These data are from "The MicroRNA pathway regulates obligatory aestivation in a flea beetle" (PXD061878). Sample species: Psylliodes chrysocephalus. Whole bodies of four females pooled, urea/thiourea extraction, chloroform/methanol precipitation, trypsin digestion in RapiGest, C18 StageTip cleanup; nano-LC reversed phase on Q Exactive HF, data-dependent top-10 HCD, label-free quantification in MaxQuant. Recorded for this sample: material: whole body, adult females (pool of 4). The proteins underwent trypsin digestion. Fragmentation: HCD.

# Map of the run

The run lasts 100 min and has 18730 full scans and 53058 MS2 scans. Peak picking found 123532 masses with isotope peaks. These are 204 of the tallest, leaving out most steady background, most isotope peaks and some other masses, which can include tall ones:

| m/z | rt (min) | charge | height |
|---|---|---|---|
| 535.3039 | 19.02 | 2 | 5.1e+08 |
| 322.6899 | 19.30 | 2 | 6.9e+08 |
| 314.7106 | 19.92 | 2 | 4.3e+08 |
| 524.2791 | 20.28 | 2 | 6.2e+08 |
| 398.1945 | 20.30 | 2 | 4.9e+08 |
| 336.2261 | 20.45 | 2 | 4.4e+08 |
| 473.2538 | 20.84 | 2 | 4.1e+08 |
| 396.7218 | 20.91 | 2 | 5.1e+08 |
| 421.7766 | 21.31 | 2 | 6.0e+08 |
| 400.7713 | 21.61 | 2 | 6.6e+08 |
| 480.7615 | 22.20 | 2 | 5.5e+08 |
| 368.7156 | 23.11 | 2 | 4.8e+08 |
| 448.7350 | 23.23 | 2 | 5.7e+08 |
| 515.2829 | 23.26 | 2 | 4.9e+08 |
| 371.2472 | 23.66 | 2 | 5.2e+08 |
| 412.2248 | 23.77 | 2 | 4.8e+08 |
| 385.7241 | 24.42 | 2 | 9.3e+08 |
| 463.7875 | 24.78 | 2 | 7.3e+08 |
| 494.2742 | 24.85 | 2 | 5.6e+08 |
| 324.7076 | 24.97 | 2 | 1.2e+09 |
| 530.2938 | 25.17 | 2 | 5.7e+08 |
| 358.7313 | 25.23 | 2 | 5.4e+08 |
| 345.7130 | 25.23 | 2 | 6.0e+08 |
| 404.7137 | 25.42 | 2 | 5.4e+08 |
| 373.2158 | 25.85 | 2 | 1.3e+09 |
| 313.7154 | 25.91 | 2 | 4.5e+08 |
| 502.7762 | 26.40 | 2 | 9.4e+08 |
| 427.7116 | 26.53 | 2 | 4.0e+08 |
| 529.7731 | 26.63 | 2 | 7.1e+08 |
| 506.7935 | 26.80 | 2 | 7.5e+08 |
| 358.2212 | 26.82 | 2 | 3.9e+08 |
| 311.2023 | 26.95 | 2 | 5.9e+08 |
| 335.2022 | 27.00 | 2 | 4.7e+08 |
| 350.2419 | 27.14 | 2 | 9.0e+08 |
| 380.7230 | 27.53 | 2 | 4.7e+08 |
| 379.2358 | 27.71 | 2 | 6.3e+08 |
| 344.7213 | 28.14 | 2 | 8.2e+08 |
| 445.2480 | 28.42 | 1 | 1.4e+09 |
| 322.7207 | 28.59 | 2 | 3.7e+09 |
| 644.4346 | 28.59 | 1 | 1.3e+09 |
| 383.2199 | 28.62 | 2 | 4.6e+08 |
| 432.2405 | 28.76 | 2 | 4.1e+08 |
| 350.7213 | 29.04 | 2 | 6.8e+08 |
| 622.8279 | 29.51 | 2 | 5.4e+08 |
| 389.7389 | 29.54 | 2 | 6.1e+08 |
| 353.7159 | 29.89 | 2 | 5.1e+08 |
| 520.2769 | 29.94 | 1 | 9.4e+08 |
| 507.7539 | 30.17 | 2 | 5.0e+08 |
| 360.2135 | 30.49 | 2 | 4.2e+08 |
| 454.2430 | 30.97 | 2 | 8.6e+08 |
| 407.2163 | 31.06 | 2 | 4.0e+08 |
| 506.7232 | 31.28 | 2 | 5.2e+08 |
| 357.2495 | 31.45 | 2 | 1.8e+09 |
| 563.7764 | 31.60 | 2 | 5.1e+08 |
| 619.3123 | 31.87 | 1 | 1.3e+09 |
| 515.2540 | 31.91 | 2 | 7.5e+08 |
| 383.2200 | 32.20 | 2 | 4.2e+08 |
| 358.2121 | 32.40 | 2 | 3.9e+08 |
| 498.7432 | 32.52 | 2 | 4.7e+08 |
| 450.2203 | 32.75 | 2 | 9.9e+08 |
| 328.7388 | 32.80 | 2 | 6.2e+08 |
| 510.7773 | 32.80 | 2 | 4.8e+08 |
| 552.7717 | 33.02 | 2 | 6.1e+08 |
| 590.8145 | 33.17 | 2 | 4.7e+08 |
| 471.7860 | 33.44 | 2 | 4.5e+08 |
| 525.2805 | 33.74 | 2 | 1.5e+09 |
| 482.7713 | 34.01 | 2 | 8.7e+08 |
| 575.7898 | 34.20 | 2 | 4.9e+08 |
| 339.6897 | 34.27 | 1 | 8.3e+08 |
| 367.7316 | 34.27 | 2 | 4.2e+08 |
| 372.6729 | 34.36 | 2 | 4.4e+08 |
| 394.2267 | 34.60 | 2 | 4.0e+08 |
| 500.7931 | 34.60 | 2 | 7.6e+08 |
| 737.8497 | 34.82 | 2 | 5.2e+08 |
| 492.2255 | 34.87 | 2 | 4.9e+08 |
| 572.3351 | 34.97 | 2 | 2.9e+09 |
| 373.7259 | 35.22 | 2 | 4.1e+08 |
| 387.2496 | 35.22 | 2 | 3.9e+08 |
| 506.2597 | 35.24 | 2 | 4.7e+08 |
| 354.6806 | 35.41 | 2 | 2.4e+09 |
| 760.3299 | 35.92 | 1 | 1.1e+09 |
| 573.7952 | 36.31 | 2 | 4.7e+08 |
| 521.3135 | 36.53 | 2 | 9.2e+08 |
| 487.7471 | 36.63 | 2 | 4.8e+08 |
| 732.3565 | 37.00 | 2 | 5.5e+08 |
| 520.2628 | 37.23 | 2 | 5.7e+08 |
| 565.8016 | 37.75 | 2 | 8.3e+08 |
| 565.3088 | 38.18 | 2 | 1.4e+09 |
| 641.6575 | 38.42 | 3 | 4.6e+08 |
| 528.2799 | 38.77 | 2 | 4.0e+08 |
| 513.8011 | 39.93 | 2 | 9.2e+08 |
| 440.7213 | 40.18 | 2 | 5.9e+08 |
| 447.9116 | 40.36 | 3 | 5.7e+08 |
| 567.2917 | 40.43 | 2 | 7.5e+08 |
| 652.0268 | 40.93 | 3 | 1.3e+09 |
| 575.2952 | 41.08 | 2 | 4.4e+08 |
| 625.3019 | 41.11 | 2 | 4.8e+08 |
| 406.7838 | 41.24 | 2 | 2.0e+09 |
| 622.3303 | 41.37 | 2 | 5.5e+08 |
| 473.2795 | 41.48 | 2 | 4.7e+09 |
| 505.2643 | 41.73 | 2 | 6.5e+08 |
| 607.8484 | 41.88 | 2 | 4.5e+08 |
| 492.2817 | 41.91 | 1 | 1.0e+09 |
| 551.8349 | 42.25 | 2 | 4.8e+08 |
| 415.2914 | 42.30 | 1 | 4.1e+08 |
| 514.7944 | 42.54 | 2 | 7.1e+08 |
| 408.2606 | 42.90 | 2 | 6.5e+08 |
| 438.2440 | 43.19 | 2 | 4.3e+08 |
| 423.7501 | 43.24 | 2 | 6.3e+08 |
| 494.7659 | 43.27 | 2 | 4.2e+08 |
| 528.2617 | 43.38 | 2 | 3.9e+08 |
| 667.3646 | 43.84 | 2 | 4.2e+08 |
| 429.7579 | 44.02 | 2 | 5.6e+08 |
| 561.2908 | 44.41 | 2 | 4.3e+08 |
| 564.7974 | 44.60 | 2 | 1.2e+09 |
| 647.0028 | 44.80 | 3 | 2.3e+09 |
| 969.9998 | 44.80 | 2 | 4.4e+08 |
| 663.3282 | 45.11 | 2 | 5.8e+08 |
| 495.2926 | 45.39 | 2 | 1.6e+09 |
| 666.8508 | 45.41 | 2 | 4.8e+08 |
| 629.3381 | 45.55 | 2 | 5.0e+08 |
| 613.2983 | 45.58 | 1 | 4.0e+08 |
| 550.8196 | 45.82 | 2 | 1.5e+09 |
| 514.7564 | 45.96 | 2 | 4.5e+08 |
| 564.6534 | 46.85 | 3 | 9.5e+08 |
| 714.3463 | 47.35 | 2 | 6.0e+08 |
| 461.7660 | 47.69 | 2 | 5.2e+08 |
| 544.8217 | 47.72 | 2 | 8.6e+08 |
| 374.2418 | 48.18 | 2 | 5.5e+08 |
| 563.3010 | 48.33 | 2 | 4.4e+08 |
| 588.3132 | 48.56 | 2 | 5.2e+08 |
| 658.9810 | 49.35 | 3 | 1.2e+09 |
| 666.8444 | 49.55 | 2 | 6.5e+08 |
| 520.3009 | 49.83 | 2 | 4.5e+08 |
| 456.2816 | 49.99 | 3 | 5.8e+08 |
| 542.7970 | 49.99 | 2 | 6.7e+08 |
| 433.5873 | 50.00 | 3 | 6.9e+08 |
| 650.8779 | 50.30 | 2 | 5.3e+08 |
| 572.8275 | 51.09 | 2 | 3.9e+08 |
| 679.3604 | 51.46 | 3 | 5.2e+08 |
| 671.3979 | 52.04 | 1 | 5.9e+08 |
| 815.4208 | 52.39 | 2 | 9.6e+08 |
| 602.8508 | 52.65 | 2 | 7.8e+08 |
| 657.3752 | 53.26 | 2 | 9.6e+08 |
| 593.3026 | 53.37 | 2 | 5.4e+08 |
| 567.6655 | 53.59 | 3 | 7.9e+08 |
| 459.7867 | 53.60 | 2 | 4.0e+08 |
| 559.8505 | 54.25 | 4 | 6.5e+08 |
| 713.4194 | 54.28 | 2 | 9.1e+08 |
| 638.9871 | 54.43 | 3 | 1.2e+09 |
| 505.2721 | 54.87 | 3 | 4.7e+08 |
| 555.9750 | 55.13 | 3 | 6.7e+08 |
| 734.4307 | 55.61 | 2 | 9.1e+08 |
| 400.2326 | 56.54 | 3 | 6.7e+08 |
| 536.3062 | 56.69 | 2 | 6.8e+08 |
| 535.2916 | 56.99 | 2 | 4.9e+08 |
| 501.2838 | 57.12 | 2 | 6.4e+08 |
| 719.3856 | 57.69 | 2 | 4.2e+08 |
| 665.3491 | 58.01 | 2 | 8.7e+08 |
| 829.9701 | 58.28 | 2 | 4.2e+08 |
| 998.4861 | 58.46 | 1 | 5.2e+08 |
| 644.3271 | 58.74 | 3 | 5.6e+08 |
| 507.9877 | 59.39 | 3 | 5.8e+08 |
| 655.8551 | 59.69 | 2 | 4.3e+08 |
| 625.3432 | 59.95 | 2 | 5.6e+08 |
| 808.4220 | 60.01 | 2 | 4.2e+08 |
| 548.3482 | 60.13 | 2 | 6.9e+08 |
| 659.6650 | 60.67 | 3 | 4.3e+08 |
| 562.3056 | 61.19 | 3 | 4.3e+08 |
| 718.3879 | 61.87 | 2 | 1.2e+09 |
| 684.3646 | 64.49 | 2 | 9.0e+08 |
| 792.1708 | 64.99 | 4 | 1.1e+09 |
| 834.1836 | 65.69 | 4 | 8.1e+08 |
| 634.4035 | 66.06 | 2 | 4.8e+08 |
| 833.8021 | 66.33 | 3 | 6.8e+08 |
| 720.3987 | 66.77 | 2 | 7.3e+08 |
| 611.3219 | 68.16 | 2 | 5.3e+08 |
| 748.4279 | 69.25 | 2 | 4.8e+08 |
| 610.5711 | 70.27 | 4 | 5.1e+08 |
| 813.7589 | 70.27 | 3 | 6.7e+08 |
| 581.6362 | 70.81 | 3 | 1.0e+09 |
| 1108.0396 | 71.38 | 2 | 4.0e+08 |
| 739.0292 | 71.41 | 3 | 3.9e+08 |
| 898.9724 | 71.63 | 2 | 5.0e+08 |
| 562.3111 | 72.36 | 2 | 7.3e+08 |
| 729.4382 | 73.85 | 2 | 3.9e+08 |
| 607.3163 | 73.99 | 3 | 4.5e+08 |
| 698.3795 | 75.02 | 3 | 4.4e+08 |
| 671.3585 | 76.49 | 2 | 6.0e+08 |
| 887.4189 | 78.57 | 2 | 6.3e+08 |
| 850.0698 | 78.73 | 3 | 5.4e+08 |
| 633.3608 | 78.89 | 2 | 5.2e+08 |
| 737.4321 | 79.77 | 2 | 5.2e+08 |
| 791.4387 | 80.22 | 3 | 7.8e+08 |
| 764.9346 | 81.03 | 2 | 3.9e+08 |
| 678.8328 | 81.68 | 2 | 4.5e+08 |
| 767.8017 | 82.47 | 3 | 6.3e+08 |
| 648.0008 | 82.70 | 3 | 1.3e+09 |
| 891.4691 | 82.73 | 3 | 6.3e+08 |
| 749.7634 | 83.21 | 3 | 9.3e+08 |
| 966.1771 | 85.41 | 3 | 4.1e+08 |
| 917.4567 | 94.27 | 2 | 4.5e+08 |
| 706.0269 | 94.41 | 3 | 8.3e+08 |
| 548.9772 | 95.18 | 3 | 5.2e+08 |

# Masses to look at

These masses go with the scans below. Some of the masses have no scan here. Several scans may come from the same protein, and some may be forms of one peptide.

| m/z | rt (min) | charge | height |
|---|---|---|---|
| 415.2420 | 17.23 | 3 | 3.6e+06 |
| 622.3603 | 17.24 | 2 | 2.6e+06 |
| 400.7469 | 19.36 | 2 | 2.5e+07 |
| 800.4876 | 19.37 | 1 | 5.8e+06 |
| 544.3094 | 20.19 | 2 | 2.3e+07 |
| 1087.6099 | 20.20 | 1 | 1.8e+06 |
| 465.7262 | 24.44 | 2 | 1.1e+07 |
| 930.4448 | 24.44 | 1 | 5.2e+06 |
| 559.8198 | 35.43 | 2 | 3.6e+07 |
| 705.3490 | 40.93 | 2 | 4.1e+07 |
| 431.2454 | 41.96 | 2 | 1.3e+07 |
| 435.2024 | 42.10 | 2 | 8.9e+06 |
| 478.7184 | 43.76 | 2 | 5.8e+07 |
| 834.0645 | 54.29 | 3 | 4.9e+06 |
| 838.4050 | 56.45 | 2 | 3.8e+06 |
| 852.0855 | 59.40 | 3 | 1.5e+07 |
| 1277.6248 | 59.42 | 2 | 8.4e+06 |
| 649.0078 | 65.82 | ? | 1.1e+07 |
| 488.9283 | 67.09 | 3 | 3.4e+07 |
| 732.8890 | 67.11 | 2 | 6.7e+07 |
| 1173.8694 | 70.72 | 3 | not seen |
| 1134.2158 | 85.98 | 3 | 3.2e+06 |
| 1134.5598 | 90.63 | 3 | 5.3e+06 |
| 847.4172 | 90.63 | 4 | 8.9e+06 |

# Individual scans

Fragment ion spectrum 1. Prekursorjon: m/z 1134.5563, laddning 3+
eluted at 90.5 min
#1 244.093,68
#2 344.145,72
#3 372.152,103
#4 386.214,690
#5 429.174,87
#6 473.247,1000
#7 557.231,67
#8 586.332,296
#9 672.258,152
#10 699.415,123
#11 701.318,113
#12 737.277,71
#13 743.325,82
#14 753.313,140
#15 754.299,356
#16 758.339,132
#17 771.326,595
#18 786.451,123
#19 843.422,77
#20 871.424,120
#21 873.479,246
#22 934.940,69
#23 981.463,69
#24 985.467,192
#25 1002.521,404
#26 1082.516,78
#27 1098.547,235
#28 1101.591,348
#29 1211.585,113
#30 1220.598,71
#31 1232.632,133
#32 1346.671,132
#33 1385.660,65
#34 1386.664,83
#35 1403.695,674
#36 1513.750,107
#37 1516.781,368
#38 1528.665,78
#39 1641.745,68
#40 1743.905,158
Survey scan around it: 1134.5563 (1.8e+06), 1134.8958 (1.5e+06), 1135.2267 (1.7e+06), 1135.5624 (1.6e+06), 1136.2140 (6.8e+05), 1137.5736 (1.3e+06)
Match: NEQGQDVPLTEM[+15.9949]EGINILGNMVESSILSPNR selected as M+1 - secure
Assignments: 386.214: y3; 473.247: y4; 586.332: y5; 699.415: y6; 786.451: y7; 873.479: y8; 1002.521: y9; 1101.591: y10; 1232.632: y11; 1346.671: y12; 1403.695: y13; 1516.781: y14; 1743.905: y16; 244.093: b2; 372.152: b3; 429.174: b4; 557.231: b5; 672.258: b6; 771.326: b7; 981.463: b9; 1082.516: b10; 1386.664: y13-17; 753.313: b7-18; 754.299: b7-17

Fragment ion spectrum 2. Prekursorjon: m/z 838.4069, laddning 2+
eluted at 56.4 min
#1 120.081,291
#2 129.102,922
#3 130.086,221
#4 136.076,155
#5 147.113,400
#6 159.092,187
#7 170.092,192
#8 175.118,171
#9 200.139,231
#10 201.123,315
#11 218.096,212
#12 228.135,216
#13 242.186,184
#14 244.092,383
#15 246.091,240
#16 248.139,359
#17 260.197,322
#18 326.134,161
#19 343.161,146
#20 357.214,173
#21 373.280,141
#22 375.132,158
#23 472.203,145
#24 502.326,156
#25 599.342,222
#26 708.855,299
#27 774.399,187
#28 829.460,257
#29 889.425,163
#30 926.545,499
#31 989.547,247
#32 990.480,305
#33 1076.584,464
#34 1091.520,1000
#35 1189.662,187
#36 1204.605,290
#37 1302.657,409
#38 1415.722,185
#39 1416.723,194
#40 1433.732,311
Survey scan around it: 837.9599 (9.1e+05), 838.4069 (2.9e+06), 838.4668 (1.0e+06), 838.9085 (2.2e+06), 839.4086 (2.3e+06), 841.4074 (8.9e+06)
Match: EVDQITTDIDELER - probable
Assignments: 175.118: y1; 774.399: y6; 889.425: y7; 990.480: y8; 1091.520: y9; 1204.605: y10; 472.203: b4; 326.134: b3-18; 201.123: a2; 343.161: internal VDQ

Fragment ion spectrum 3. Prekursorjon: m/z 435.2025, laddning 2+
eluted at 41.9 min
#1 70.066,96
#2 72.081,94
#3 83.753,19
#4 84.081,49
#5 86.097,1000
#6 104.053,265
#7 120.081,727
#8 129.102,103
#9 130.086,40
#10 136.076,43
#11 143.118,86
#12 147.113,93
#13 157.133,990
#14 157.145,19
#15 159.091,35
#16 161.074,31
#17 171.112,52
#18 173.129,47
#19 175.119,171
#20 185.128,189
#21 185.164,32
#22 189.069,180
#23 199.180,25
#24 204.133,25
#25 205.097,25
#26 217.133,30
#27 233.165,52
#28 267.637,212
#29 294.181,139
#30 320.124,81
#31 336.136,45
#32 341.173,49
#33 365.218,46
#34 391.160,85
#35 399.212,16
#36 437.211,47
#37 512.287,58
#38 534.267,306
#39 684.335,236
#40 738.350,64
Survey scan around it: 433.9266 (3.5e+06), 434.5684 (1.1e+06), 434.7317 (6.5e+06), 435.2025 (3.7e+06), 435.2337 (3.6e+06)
Match: MGFPFDR - probable
Assignments: 175.119: y1; 437.211: y3; 534.267: y4; 267.637: y4^2; 341.173: y5^2; 738.350: y6; 189.069: b2; 336.136: b3; 161.074: a2; 70.066: imm. P; 104.053: imm. M; 120.081: imm. F

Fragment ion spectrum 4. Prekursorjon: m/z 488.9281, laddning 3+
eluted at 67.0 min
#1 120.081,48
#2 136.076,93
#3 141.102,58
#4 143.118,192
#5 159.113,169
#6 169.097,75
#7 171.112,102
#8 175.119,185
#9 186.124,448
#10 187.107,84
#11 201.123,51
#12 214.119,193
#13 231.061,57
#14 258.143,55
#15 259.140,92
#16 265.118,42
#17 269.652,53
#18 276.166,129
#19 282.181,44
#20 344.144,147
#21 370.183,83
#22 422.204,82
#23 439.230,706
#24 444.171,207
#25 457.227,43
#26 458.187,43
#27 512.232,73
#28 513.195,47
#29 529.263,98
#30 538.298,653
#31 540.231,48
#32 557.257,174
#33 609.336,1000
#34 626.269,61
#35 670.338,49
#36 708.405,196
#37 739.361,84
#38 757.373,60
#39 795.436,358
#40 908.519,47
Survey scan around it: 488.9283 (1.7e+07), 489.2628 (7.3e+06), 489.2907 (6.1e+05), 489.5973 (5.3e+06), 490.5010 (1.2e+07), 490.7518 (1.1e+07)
Match: NVDDLLSVAVYTR - secure
Assignments: 175.119: y1; 276.166: y2; 439.230: y3; 538.298: y4; 269.652: y4^2; 609.336: y5; 708.405: y6; 795.436: y7; 908.519: y8; 214.119: b2; 444.171: b4; 557.257: b5; 670.338: b6; 757.373: b7; 259.140: y2-17; 422.204: y3-17; 540.231: b5-17; 739.361: b7-18; 186.124: a2; 529.263: a5; 143.118: internal VA-28; 159.113: internal SV-28; 169.097: internal SV-18; 171.112: internal VA; 187.107: internal SV; 201.123: internal LS; 231.061: internal DD; 258.143: internal SVA; 265.118: internal YT; 344.144: internal DDL; 457.227: internal DDLL; 136.076: imm. Y

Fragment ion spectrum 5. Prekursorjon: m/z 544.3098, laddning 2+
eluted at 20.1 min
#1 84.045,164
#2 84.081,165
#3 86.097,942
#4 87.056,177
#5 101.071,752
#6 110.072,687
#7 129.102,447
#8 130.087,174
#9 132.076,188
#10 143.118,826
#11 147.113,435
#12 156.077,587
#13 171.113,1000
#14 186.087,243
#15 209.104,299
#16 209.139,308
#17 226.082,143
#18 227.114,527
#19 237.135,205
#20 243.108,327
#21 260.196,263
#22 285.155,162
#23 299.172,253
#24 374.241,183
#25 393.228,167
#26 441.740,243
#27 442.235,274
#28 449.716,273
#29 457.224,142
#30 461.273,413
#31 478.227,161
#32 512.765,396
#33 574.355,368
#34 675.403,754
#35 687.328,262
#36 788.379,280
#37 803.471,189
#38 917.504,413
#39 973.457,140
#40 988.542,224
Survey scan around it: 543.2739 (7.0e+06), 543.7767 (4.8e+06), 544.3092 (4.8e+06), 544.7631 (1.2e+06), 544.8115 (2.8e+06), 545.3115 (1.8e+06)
Match: VANQTLSNLK - secure
Assignments: 147.113: y1; 260.196: y2; 374.241: y3; 461.273: y4; 574.355: y5; 675.403: y6; 917.504: y8; 988.542: y9; 171.113: b2; 285.155: b3; 129.102: y1-18; 130.087: y1-17; 393.228: y7-18^2; 143.118: a2; 186.087: internal AN; 243.108: internal NQ; 84.045: imm. Q-17; 84.081: imm. K-17; 86.097: imm. L/I; 87.056: imm. N; 101.071: imm. Q

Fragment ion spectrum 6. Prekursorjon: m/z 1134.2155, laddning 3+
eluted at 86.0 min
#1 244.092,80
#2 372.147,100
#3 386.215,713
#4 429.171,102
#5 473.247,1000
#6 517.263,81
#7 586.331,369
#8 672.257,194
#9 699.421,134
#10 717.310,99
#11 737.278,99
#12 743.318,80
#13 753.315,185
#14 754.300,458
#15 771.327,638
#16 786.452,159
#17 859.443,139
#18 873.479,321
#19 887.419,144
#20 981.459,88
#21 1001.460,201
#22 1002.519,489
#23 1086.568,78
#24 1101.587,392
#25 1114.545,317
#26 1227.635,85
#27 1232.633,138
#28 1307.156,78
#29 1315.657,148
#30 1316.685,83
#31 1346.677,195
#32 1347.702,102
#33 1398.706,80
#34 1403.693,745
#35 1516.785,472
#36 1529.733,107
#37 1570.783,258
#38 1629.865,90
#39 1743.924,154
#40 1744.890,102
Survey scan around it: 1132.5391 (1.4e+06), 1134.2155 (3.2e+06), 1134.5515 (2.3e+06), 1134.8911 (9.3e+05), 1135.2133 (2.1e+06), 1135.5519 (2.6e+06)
Match: NEQGQDVPLTEM[+15.9949]EGINILGNMVESSILSPNR - secure
Assignments: 386.215: y3; 473.247: y4; 586.331: y5; 699.421: y6; 786.452: y7; 873.479: y8; 1002.519: y9; 1101.587: y10; 1232.633: y11; 1346.677: y12; 1403.693: y13; 1516.785: y14; 1629.865: y15; 1743.924: y16; 1315.657: y24^2; 244.092: b2; 372.147: b3; 429.171: b4; 672.257: b6; 771.327: b7; 981.459: b9; 1307.156: y24-17^2; 1570.783: y29-17^2; 753.315: b7-18; 754.300: b7-17; 717.310: internal PLTEM[+15.9949]E

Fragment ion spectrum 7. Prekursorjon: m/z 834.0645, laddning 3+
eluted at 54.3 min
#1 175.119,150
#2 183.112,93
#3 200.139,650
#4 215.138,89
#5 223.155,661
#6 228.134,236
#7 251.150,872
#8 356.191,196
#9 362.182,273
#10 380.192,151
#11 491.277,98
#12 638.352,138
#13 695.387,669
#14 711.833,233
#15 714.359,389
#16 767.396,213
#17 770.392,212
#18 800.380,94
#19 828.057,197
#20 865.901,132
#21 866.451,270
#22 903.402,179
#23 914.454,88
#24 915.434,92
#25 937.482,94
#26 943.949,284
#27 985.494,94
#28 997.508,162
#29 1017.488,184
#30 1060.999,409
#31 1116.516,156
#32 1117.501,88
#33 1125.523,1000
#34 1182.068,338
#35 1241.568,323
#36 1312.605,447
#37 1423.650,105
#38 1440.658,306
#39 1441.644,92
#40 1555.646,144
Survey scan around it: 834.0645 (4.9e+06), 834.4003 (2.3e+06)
Match: HLESFGVMGDSATAMRDPIFYR - secure
Assignments: 175.119: y1; 695.387: y5; 714.359: y12^2; 800.380: y14^2; 865.901: y15^2; 915.434: y16^2; 943.949: y17^2; 1017.488: y18^2; 1060.999: y19^2; 1125.523: y20^2; 1182.068: y21^2; 251.150: b2; 380.192: b3; 770.392: b7; 903.402: b17^2; 1116.516: y20-18^2; 362.182: b3-18; 223.155: a2; 828.057: precursor-18^3

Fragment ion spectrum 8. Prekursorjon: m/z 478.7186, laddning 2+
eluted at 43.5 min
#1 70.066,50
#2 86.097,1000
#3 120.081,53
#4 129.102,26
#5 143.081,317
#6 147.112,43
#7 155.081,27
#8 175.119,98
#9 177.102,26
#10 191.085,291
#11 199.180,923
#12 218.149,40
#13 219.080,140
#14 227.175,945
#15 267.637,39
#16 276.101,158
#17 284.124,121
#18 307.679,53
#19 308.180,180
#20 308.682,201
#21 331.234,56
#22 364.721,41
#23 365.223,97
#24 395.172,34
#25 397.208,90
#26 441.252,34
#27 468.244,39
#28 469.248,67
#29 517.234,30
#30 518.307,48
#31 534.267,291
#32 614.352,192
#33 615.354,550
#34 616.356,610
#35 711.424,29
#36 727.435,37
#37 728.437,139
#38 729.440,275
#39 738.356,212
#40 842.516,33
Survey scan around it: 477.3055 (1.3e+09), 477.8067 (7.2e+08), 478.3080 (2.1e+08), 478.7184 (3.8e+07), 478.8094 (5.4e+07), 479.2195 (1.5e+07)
Against scan 3, this peptide measures about 87.03 Da heavier. Recurring here: that scan's y1, y4, y4^2 and y6. Shifted by that mass: scan 3's b2 to 276.101 (b3 here).
Match: SMGFPFDR - probable
Assignments: 175.119: y1; 534.267: y4; 267.637: y4^2; 738.356: y6; 219.080: b2; 276.101: b3; 191.085: a2; 70.066: imm. P; 120.081: imm. F

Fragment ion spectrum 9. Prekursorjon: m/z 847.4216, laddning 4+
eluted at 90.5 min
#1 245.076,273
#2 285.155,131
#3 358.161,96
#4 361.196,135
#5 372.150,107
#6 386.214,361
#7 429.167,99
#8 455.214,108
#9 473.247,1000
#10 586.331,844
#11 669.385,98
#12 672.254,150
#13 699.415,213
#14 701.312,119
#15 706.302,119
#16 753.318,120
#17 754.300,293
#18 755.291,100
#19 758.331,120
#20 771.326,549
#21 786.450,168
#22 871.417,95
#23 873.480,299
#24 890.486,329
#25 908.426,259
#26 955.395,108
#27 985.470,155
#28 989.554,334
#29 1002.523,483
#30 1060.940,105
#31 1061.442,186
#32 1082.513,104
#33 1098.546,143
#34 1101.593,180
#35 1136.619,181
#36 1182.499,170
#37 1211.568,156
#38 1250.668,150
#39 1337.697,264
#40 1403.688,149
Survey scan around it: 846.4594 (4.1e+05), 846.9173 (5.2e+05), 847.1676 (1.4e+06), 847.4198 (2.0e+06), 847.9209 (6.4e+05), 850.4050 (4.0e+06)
Match: NEQGQDVPLTEMEGINILGNMVESSILSPNR selected as M+2 - probable
Assignments: 386.214: y3; 473.247: y4; 586.331: y5; 699.415: y6; 786.450: y7; 873.480: y8; 1002.523: y9; 1101.593: y10; 1403.688: y13; 372.150: b3; 429.167: b4; 672.254: b6; 771.326: b7; 1082.513: b10; 1211.568: b11; 285.155: y5-17^2; 753.318: b7-18; 754.300: b7-17

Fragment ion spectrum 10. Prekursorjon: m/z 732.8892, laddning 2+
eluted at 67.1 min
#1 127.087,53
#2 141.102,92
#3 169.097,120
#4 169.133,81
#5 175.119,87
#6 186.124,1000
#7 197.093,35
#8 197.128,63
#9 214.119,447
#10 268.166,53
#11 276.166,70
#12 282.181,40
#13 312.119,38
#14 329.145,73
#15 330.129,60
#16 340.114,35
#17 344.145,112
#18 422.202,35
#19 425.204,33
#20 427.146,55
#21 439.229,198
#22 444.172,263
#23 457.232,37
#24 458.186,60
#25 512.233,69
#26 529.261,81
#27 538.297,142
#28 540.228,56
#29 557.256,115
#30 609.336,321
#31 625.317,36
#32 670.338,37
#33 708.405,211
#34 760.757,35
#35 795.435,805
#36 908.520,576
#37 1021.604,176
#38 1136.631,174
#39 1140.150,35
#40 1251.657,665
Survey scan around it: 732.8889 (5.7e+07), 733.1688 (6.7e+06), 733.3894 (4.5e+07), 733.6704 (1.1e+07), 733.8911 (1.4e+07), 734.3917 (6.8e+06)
Same neutral mass as scan 4, in a different charge state and at about the same time. The peaks in common include scan 4's y1, y2, y3, y4, y5, y6, y7 and y8.
Match: NVDDLLSVAVYTR - secure
Assignments: 175.119: y1; 276.166: y2; 439.229: y3; 538.297: y4; 609.336: y5; 708.405: y6; 795.435: y7; 908.520: y8; 1021.604: y9; 1136.631: y10; 1251.657: y11; 214.119: b2; 329.145: b3; 444.172: b4; 557.256: b5; 670.338: b6; 422.202: y3-17; 197.093: b2-17; 312.119: b3-17; 427.146: b4-17; 540.228: b5-17; 186.124: a2; 529.261: a5; 330.129: internal VDD; 344.145: internal DDL; 457.232: internal DDLL

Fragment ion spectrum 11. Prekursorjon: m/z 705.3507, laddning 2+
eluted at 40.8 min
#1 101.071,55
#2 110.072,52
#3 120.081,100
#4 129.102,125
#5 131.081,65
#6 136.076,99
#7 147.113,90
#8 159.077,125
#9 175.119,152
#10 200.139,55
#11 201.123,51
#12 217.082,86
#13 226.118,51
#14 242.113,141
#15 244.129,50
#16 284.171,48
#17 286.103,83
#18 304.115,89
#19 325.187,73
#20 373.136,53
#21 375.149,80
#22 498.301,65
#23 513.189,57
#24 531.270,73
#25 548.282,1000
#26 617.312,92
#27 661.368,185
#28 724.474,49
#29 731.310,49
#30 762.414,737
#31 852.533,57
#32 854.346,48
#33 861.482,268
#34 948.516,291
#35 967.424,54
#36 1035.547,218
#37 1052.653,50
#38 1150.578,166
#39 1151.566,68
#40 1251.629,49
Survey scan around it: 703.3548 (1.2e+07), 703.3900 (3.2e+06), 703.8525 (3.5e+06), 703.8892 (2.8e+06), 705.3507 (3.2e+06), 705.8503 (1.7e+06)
Match: ASTDSSVTIPFER - secure
Assignments: 175.119: y1; 548.282: y4; 661.368: y5; 762.414: y6; 861.482: y7; 948.516: y8; 1035.547: y9; 1150.578: y10; 1251.629: y11; 159.077: b2; 375.149: b4; 617.312: y11-18^2; 242.113: b3-18; 131.081: a2; 201.123: internal VT; 217.082: internal TD; 286.103: internal STD-18; 304.115: internal STD; 120.081: imm. F

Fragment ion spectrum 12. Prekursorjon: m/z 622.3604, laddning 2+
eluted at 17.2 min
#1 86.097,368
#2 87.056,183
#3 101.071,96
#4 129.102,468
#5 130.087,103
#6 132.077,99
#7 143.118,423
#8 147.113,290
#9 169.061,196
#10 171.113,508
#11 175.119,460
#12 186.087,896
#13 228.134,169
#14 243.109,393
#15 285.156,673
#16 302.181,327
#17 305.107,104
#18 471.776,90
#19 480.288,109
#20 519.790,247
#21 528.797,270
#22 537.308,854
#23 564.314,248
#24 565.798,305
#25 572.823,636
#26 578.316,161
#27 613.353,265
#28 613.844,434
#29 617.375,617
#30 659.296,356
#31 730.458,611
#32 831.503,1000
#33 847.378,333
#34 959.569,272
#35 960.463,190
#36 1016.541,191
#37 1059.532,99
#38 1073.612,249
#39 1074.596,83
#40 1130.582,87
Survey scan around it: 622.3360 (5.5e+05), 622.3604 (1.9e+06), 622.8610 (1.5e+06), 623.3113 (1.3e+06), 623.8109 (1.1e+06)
Compared with scan 5, this peptide measures about 156.10 Da heavier. The peaks in common include that scan's b2 and b3. Shifted by that mass: that scan's y4 to 617.375 (y5 here), y5 to 730.458 (y6 here), y6 to 831.503 (y7 here), y8 to 1073.612 (y9 here).
Match: VANQTLSNLKR - secure
Assignments: 175.119: y1; 617.375: y5; 730.458: y6; 831.503: y7; 959.569: y8; 480.288: y8^2; 1073.612: y9; 537.308: y9^2; 572.823: y10^2; 171.113: b2; 285.156: b3; 471.776: y8-17^2; 528.797: y9-17^2; 564.314: y10-17^2; 143.118: a2; 613.353: precursor-18^2; 613.844: precursor-17^2; 186.087: internal AN; 228.134: internal NL; 243.109: internal NQ; 86.097: imm. L/I; 87.056: imm. N; 101.071: imm. Q

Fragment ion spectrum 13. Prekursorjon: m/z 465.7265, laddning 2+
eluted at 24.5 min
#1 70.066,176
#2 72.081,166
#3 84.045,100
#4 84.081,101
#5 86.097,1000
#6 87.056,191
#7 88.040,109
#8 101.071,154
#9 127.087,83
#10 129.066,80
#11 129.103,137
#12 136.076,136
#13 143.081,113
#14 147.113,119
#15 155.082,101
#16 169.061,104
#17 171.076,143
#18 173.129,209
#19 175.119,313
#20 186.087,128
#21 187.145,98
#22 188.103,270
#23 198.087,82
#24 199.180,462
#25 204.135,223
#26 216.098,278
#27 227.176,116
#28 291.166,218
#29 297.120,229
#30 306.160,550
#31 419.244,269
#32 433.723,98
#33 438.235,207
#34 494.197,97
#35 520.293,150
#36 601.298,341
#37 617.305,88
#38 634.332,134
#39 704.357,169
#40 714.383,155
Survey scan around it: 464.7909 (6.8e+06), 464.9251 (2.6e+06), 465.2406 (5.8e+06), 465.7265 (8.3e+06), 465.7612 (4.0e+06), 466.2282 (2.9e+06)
Match: [-17.0265]-QGQNTIMR - secure
Assignments: 175.119: y1; 306.160: y2; 419.244: y3; 520.293: y4; 634.332: y5; 169.061: b2; 297.120: b3; 617.305: y5-17; 494.197: b5-18; 84.045: a1; 86.097: imm. L/I; 87.056: imm. N; 101.071: imm. Q

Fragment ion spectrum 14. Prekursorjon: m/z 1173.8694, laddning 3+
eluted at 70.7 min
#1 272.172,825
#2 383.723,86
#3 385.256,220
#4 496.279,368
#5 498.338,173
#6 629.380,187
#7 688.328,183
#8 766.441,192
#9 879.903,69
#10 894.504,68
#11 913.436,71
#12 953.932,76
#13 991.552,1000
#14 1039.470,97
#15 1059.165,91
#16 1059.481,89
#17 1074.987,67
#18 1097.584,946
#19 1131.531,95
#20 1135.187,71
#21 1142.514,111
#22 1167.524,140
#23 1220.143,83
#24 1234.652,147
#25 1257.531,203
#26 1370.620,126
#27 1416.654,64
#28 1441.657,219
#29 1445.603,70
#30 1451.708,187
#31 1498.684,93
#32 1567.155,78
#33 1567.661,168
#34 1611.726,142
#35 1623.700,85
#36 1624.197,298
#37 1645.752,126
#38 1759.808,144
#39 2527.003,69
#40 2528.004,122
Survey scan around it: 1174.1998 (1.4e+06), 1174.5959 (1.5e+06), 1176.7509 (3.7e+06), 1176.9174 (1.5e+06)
Match: DLDTSRPQGGDDLAGFN[+0.9840]FC[+57.0215]GC[+57.0215]GWPQHMLIPR selected as M+1 - uncertain; or DLDTSRPQGGDDLAGFNFC[+57.0215]GC[+57.0215]GWPQHMLIPR selected as M+2 - outside chance
Deamidation and a 13C precursor both add about 1 Da.
Assignments for the first candidate: 272.172: y2; 385.256: y3; 498.338: y4; 629.380: y5; 766.441: y6; 383.723: y6^2; 894.504: y7; 991.552: y8; 496.279: y8^2; 1234.652: y10; 1451.708: y12; 1611.726: y13; 879.903: y14^2; 1039.470: y17^2; 1074.987: y18^2; 1131.531: y19^2; 1135.187: y30^3; 688.328: b6; 913.436: b8; 1142.514: b11; 1257.531: b12; 1370.620: b13; 1441.657: b14; 1498.684: b15; 1645.752: b16; 2528.004: b23; 1445.603: b26^2; 1567.661: b28^2; 1624.197: b29^2; 1167.524: precursor-18^3

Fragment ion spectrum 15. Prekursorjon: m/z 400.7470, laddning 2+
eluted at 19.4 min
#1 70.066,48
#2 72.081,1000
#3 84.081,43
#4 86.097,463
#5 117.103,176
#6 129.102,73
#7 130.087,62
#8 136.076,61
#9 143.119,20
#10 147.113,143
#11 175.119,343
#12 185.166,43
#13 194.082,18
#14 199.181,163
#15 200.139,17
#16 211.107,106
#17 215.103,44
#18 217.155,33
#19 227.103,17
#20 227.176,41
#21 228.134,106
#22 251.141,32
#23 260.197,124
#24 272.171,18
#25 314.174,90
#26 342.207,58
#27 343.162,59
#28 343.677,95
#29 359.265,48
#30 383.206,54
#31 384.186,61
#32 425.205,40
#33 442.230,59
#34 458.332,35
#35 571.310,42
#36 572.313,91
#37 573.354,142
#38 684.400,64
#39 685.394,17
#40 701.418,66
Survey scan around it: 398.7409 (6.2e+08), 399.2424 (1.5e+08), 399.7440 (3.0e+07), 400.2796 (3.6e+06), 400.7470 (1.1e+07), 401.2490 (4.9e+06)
Match: VQDVVIK - secure
Assignments: 147.113: y1; 260.197: y2; 359.265: y3; 458.332: y4; 573.354: y5; 701.418: y6; 228.134: b2; 343.162: b3; 442.230: b4; 129.102: y1-18; 130.087: y1-17; 342.207: y6-18^2; 211.107: b2-17; 425.205: b4-17; 200.139: a2; 215.103: internal DV; 72.081: imm. V; 84.081: imm. K-17; 86.097: imm. L/I

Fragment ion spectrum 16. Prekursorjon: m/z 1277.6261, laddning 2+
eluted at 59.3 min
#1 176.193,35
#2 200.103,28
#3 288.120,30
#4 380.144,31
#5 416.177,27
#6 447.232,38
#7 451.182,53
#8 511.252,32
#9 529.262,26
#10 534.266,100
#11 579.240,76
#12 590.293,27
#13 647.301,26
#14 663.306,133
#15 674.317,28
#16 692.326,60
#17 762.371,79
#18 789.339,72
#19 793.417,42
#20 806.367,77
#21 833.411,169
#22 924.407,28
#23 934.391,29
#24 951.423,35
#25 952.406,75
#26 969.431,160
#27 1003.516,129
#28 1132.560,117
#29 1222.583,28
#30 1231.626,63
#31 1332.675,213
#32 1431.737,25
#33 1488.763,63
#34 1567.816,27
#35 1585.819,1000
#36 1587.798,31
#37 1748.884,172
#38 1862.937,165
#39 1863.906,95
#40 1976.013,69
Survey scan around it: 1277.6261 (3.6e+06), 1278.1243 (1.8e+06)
Match: YSEAQLNYPGVTVEGIAVESGQSR - secure
Assignments: 447.232: y4; 534.266: y5; 663.306: y6; 762.371: y7; 833.411: y8; 1003.516: y10; 1132.560: y11; 1231.626: y12; 1332.675: y13; 1431.737: y14; 1488.763: y15; 1585.819: y16; 793.417: y16^2; 1748.884: y17; 1862.937: y18; 1976.013: y19; 380.144: b3; 451.182: b4; 579.240: b5; 692.326: b6; 806.367: b7; 969.431: b8; 1222.583: b11; 1567.816: y16-18; 674.317: b6-18; 789.339: b7-17; 951.423: b8-18; 952.406: b8-17; 200.103: internal AQ; 288.120: internal SEA; 416.177: internal SEAQ

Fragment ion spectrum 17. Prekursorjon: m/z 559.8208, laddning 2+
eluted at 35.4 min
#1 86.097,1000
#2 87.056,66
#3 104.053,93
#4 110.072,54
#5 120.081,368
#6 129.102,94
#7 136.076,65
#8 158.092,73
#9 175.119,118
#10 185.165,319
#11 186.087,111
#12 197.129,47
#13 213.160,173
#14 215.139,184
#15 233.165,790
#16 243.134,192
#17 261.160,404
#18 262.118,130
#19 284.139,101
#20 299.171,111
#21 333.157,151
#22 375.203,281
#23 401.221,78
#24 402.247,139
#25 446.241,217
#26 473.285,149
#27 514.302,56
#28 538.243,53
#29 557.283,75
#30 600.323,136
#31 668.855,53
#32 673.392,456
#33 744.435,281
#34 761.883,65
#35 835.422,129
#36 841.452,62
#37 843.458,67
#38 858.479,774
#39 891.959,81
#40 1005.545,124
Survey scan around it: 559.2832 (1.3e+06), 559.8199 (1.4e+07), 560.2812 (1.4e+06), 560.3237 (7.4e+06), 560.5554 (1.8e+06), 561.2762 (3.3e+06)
Match: IFNAISAGVAR - secure
Assignments: 175.119: y1; 402.247: y4; 473.285: y5; 673.392: y7; 744.435: y8; 858.479: y9; 1005.545: y10; 261.160: b2; 375.203: b3; 446.241: b4; 158.092: y1-17; 841.452: y9-17; 233.165: a2; 186.087: internal NA; 262.118: internal FN; 299.171: internal NAI; 333.157: internal FNA; 86.097: imm. L/I; 87.056: imm. N; 120.081: imm. F

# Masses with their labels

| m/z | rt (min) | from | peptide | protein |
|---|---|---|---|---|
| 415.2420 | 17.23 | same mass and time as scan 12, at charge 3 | VANQTLSNLKR | Tyrosinase copper-binding domain-containing protein (A0A9P0CNQ5) |
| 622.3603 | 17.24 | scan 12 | VANQTLSNLKR | Tyrosinase copper-binding domain-containing protein (A0A9P0CNQ5) |
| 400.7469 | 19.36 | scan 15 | VQDVVIK | Tyrosinase copper-binding domain-containing protein (A0A9P0CNQ5) |
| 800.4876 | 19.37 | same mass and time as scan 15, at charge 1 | VQDVVIK | Tyrosinase copper-binding domain-containing protein (A0A9P0CNQ5) |
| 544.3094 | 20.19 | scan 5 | VANQTLSNLK | Tyrosinase copper-binding domain-containing protein (A0A9P0CNQ5) |
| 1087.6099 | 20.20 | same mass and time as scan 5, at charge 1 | VANQTLSNLK | Tyrosinase copper-binding domain-containing protein (A0A9P0CNQ5) |
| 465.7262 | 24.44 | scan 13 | [-17.0265]-QGQNTIMR | Tyrosinase copper-binding domain-containing protein (A0A9P0CNQ5) |
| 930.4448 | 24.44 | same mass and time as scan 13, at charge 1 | [-17.0265]-QGQNTIMR | Tyrosinase copper-binding domain-containing protein (A0A9P0CNQ5) |
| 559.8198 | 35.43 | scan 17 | IFNAISAGVAR | Tyrosinase copper-binding domain-containing protein (A0A9P0CNQ5) |
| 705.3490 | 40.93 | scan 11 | ASTDSSVTIPFER | Tyrosinase copper-binding domain-containing protein (A0A9P0CNQ5) |
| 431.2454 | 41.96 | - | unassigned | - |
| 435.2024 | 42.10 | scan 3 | MGFPFDR | Tyrosinase copper-binding domain-containing protein (A0A9P0CNQ5) |
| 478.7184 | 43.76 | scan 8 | SMGFPFDR | Tyrosinase copper-binding domain-containing protein (A0A9P0CNQ5) |
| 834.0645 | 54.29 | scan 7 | HLESFGVMGDSATAMRDPIFYR | Tyrosinase copper-binding domain-containing protein (A0A9P0CNQ5) |
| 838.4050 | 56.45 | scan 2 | EVDQITTDIDELER | Tyrosinase copper-binding domain-containing protein (A0A9P0CNQ5) |
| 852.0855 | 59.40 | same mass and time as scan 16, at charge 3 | YSEAQLNYPGVTVEGIAVESGQSR | Tyrosinase copper-binding domain-containing protein (A0A9P0CNQ5) |
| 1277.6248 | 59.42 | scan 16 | YSEAQLNYPGVTVEGIAVESGQSR | Tyrosinase copper-binding domain-containing protein (A0A9P0CNQ5) |
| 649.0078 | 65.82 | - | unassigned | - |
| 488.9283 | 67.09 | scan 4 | NVDDLLSVAVYTR | Tyrosinase copper-binding domain-containing protein (A0A9P0CNQ5) |
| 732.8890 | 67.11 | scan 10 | NVDDLLSVAVYTR | Tyrosinase copper-binding domain-containing protein (A0A9P0CNQ5) |
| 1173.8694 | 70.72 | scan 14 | DLDTSRPQGGDDLAGFN[+0.9840]FC[+57.0215]GC[+57.0215]GWPQHMLIPR selected as M+1 (uncertain) | Tyrosinase copper-binding domain-containing protein (A0A9P0CNQ5) |
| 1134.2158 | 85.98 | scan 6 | NEQGQDVPLTEM[+15.9949]EGINILGNMVESSILSPNR | Tyrosinase copper-binding domain-containing protein (A0A9P0CNQ5) |
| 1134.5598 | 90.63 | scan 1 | NEQGQDVPLTEM[+15.9949]EGINILGNMVESSILSPNR selected as M+1 | Tyrosinase copper-binding domain-containing protein (A0A9P0CNQ5) |
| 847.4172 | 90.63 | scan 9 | NEQGQDVPLTEMEGINILGNMVESSILSPNR selected as M+2 | Tyrosinase copper-binding domain-containing protein (A0A9P0CNQ5) |

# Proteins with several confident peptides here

- Scans 1, 2, 3, 4, 5, 6, 7, 8, 9, 10, 11, 12, 13, 14, 15, 16 and 17: 14 peptides of Tyrosinase copper-binding domain-containing protein (PSYICH_LOCUS2862, A0A9P0CNQ5). These scans cover residues 105-117, 288-312, 317-358, 382-403, 422-445, 536-556, 560-590, 641-648 and 667-673 of its 685 residues.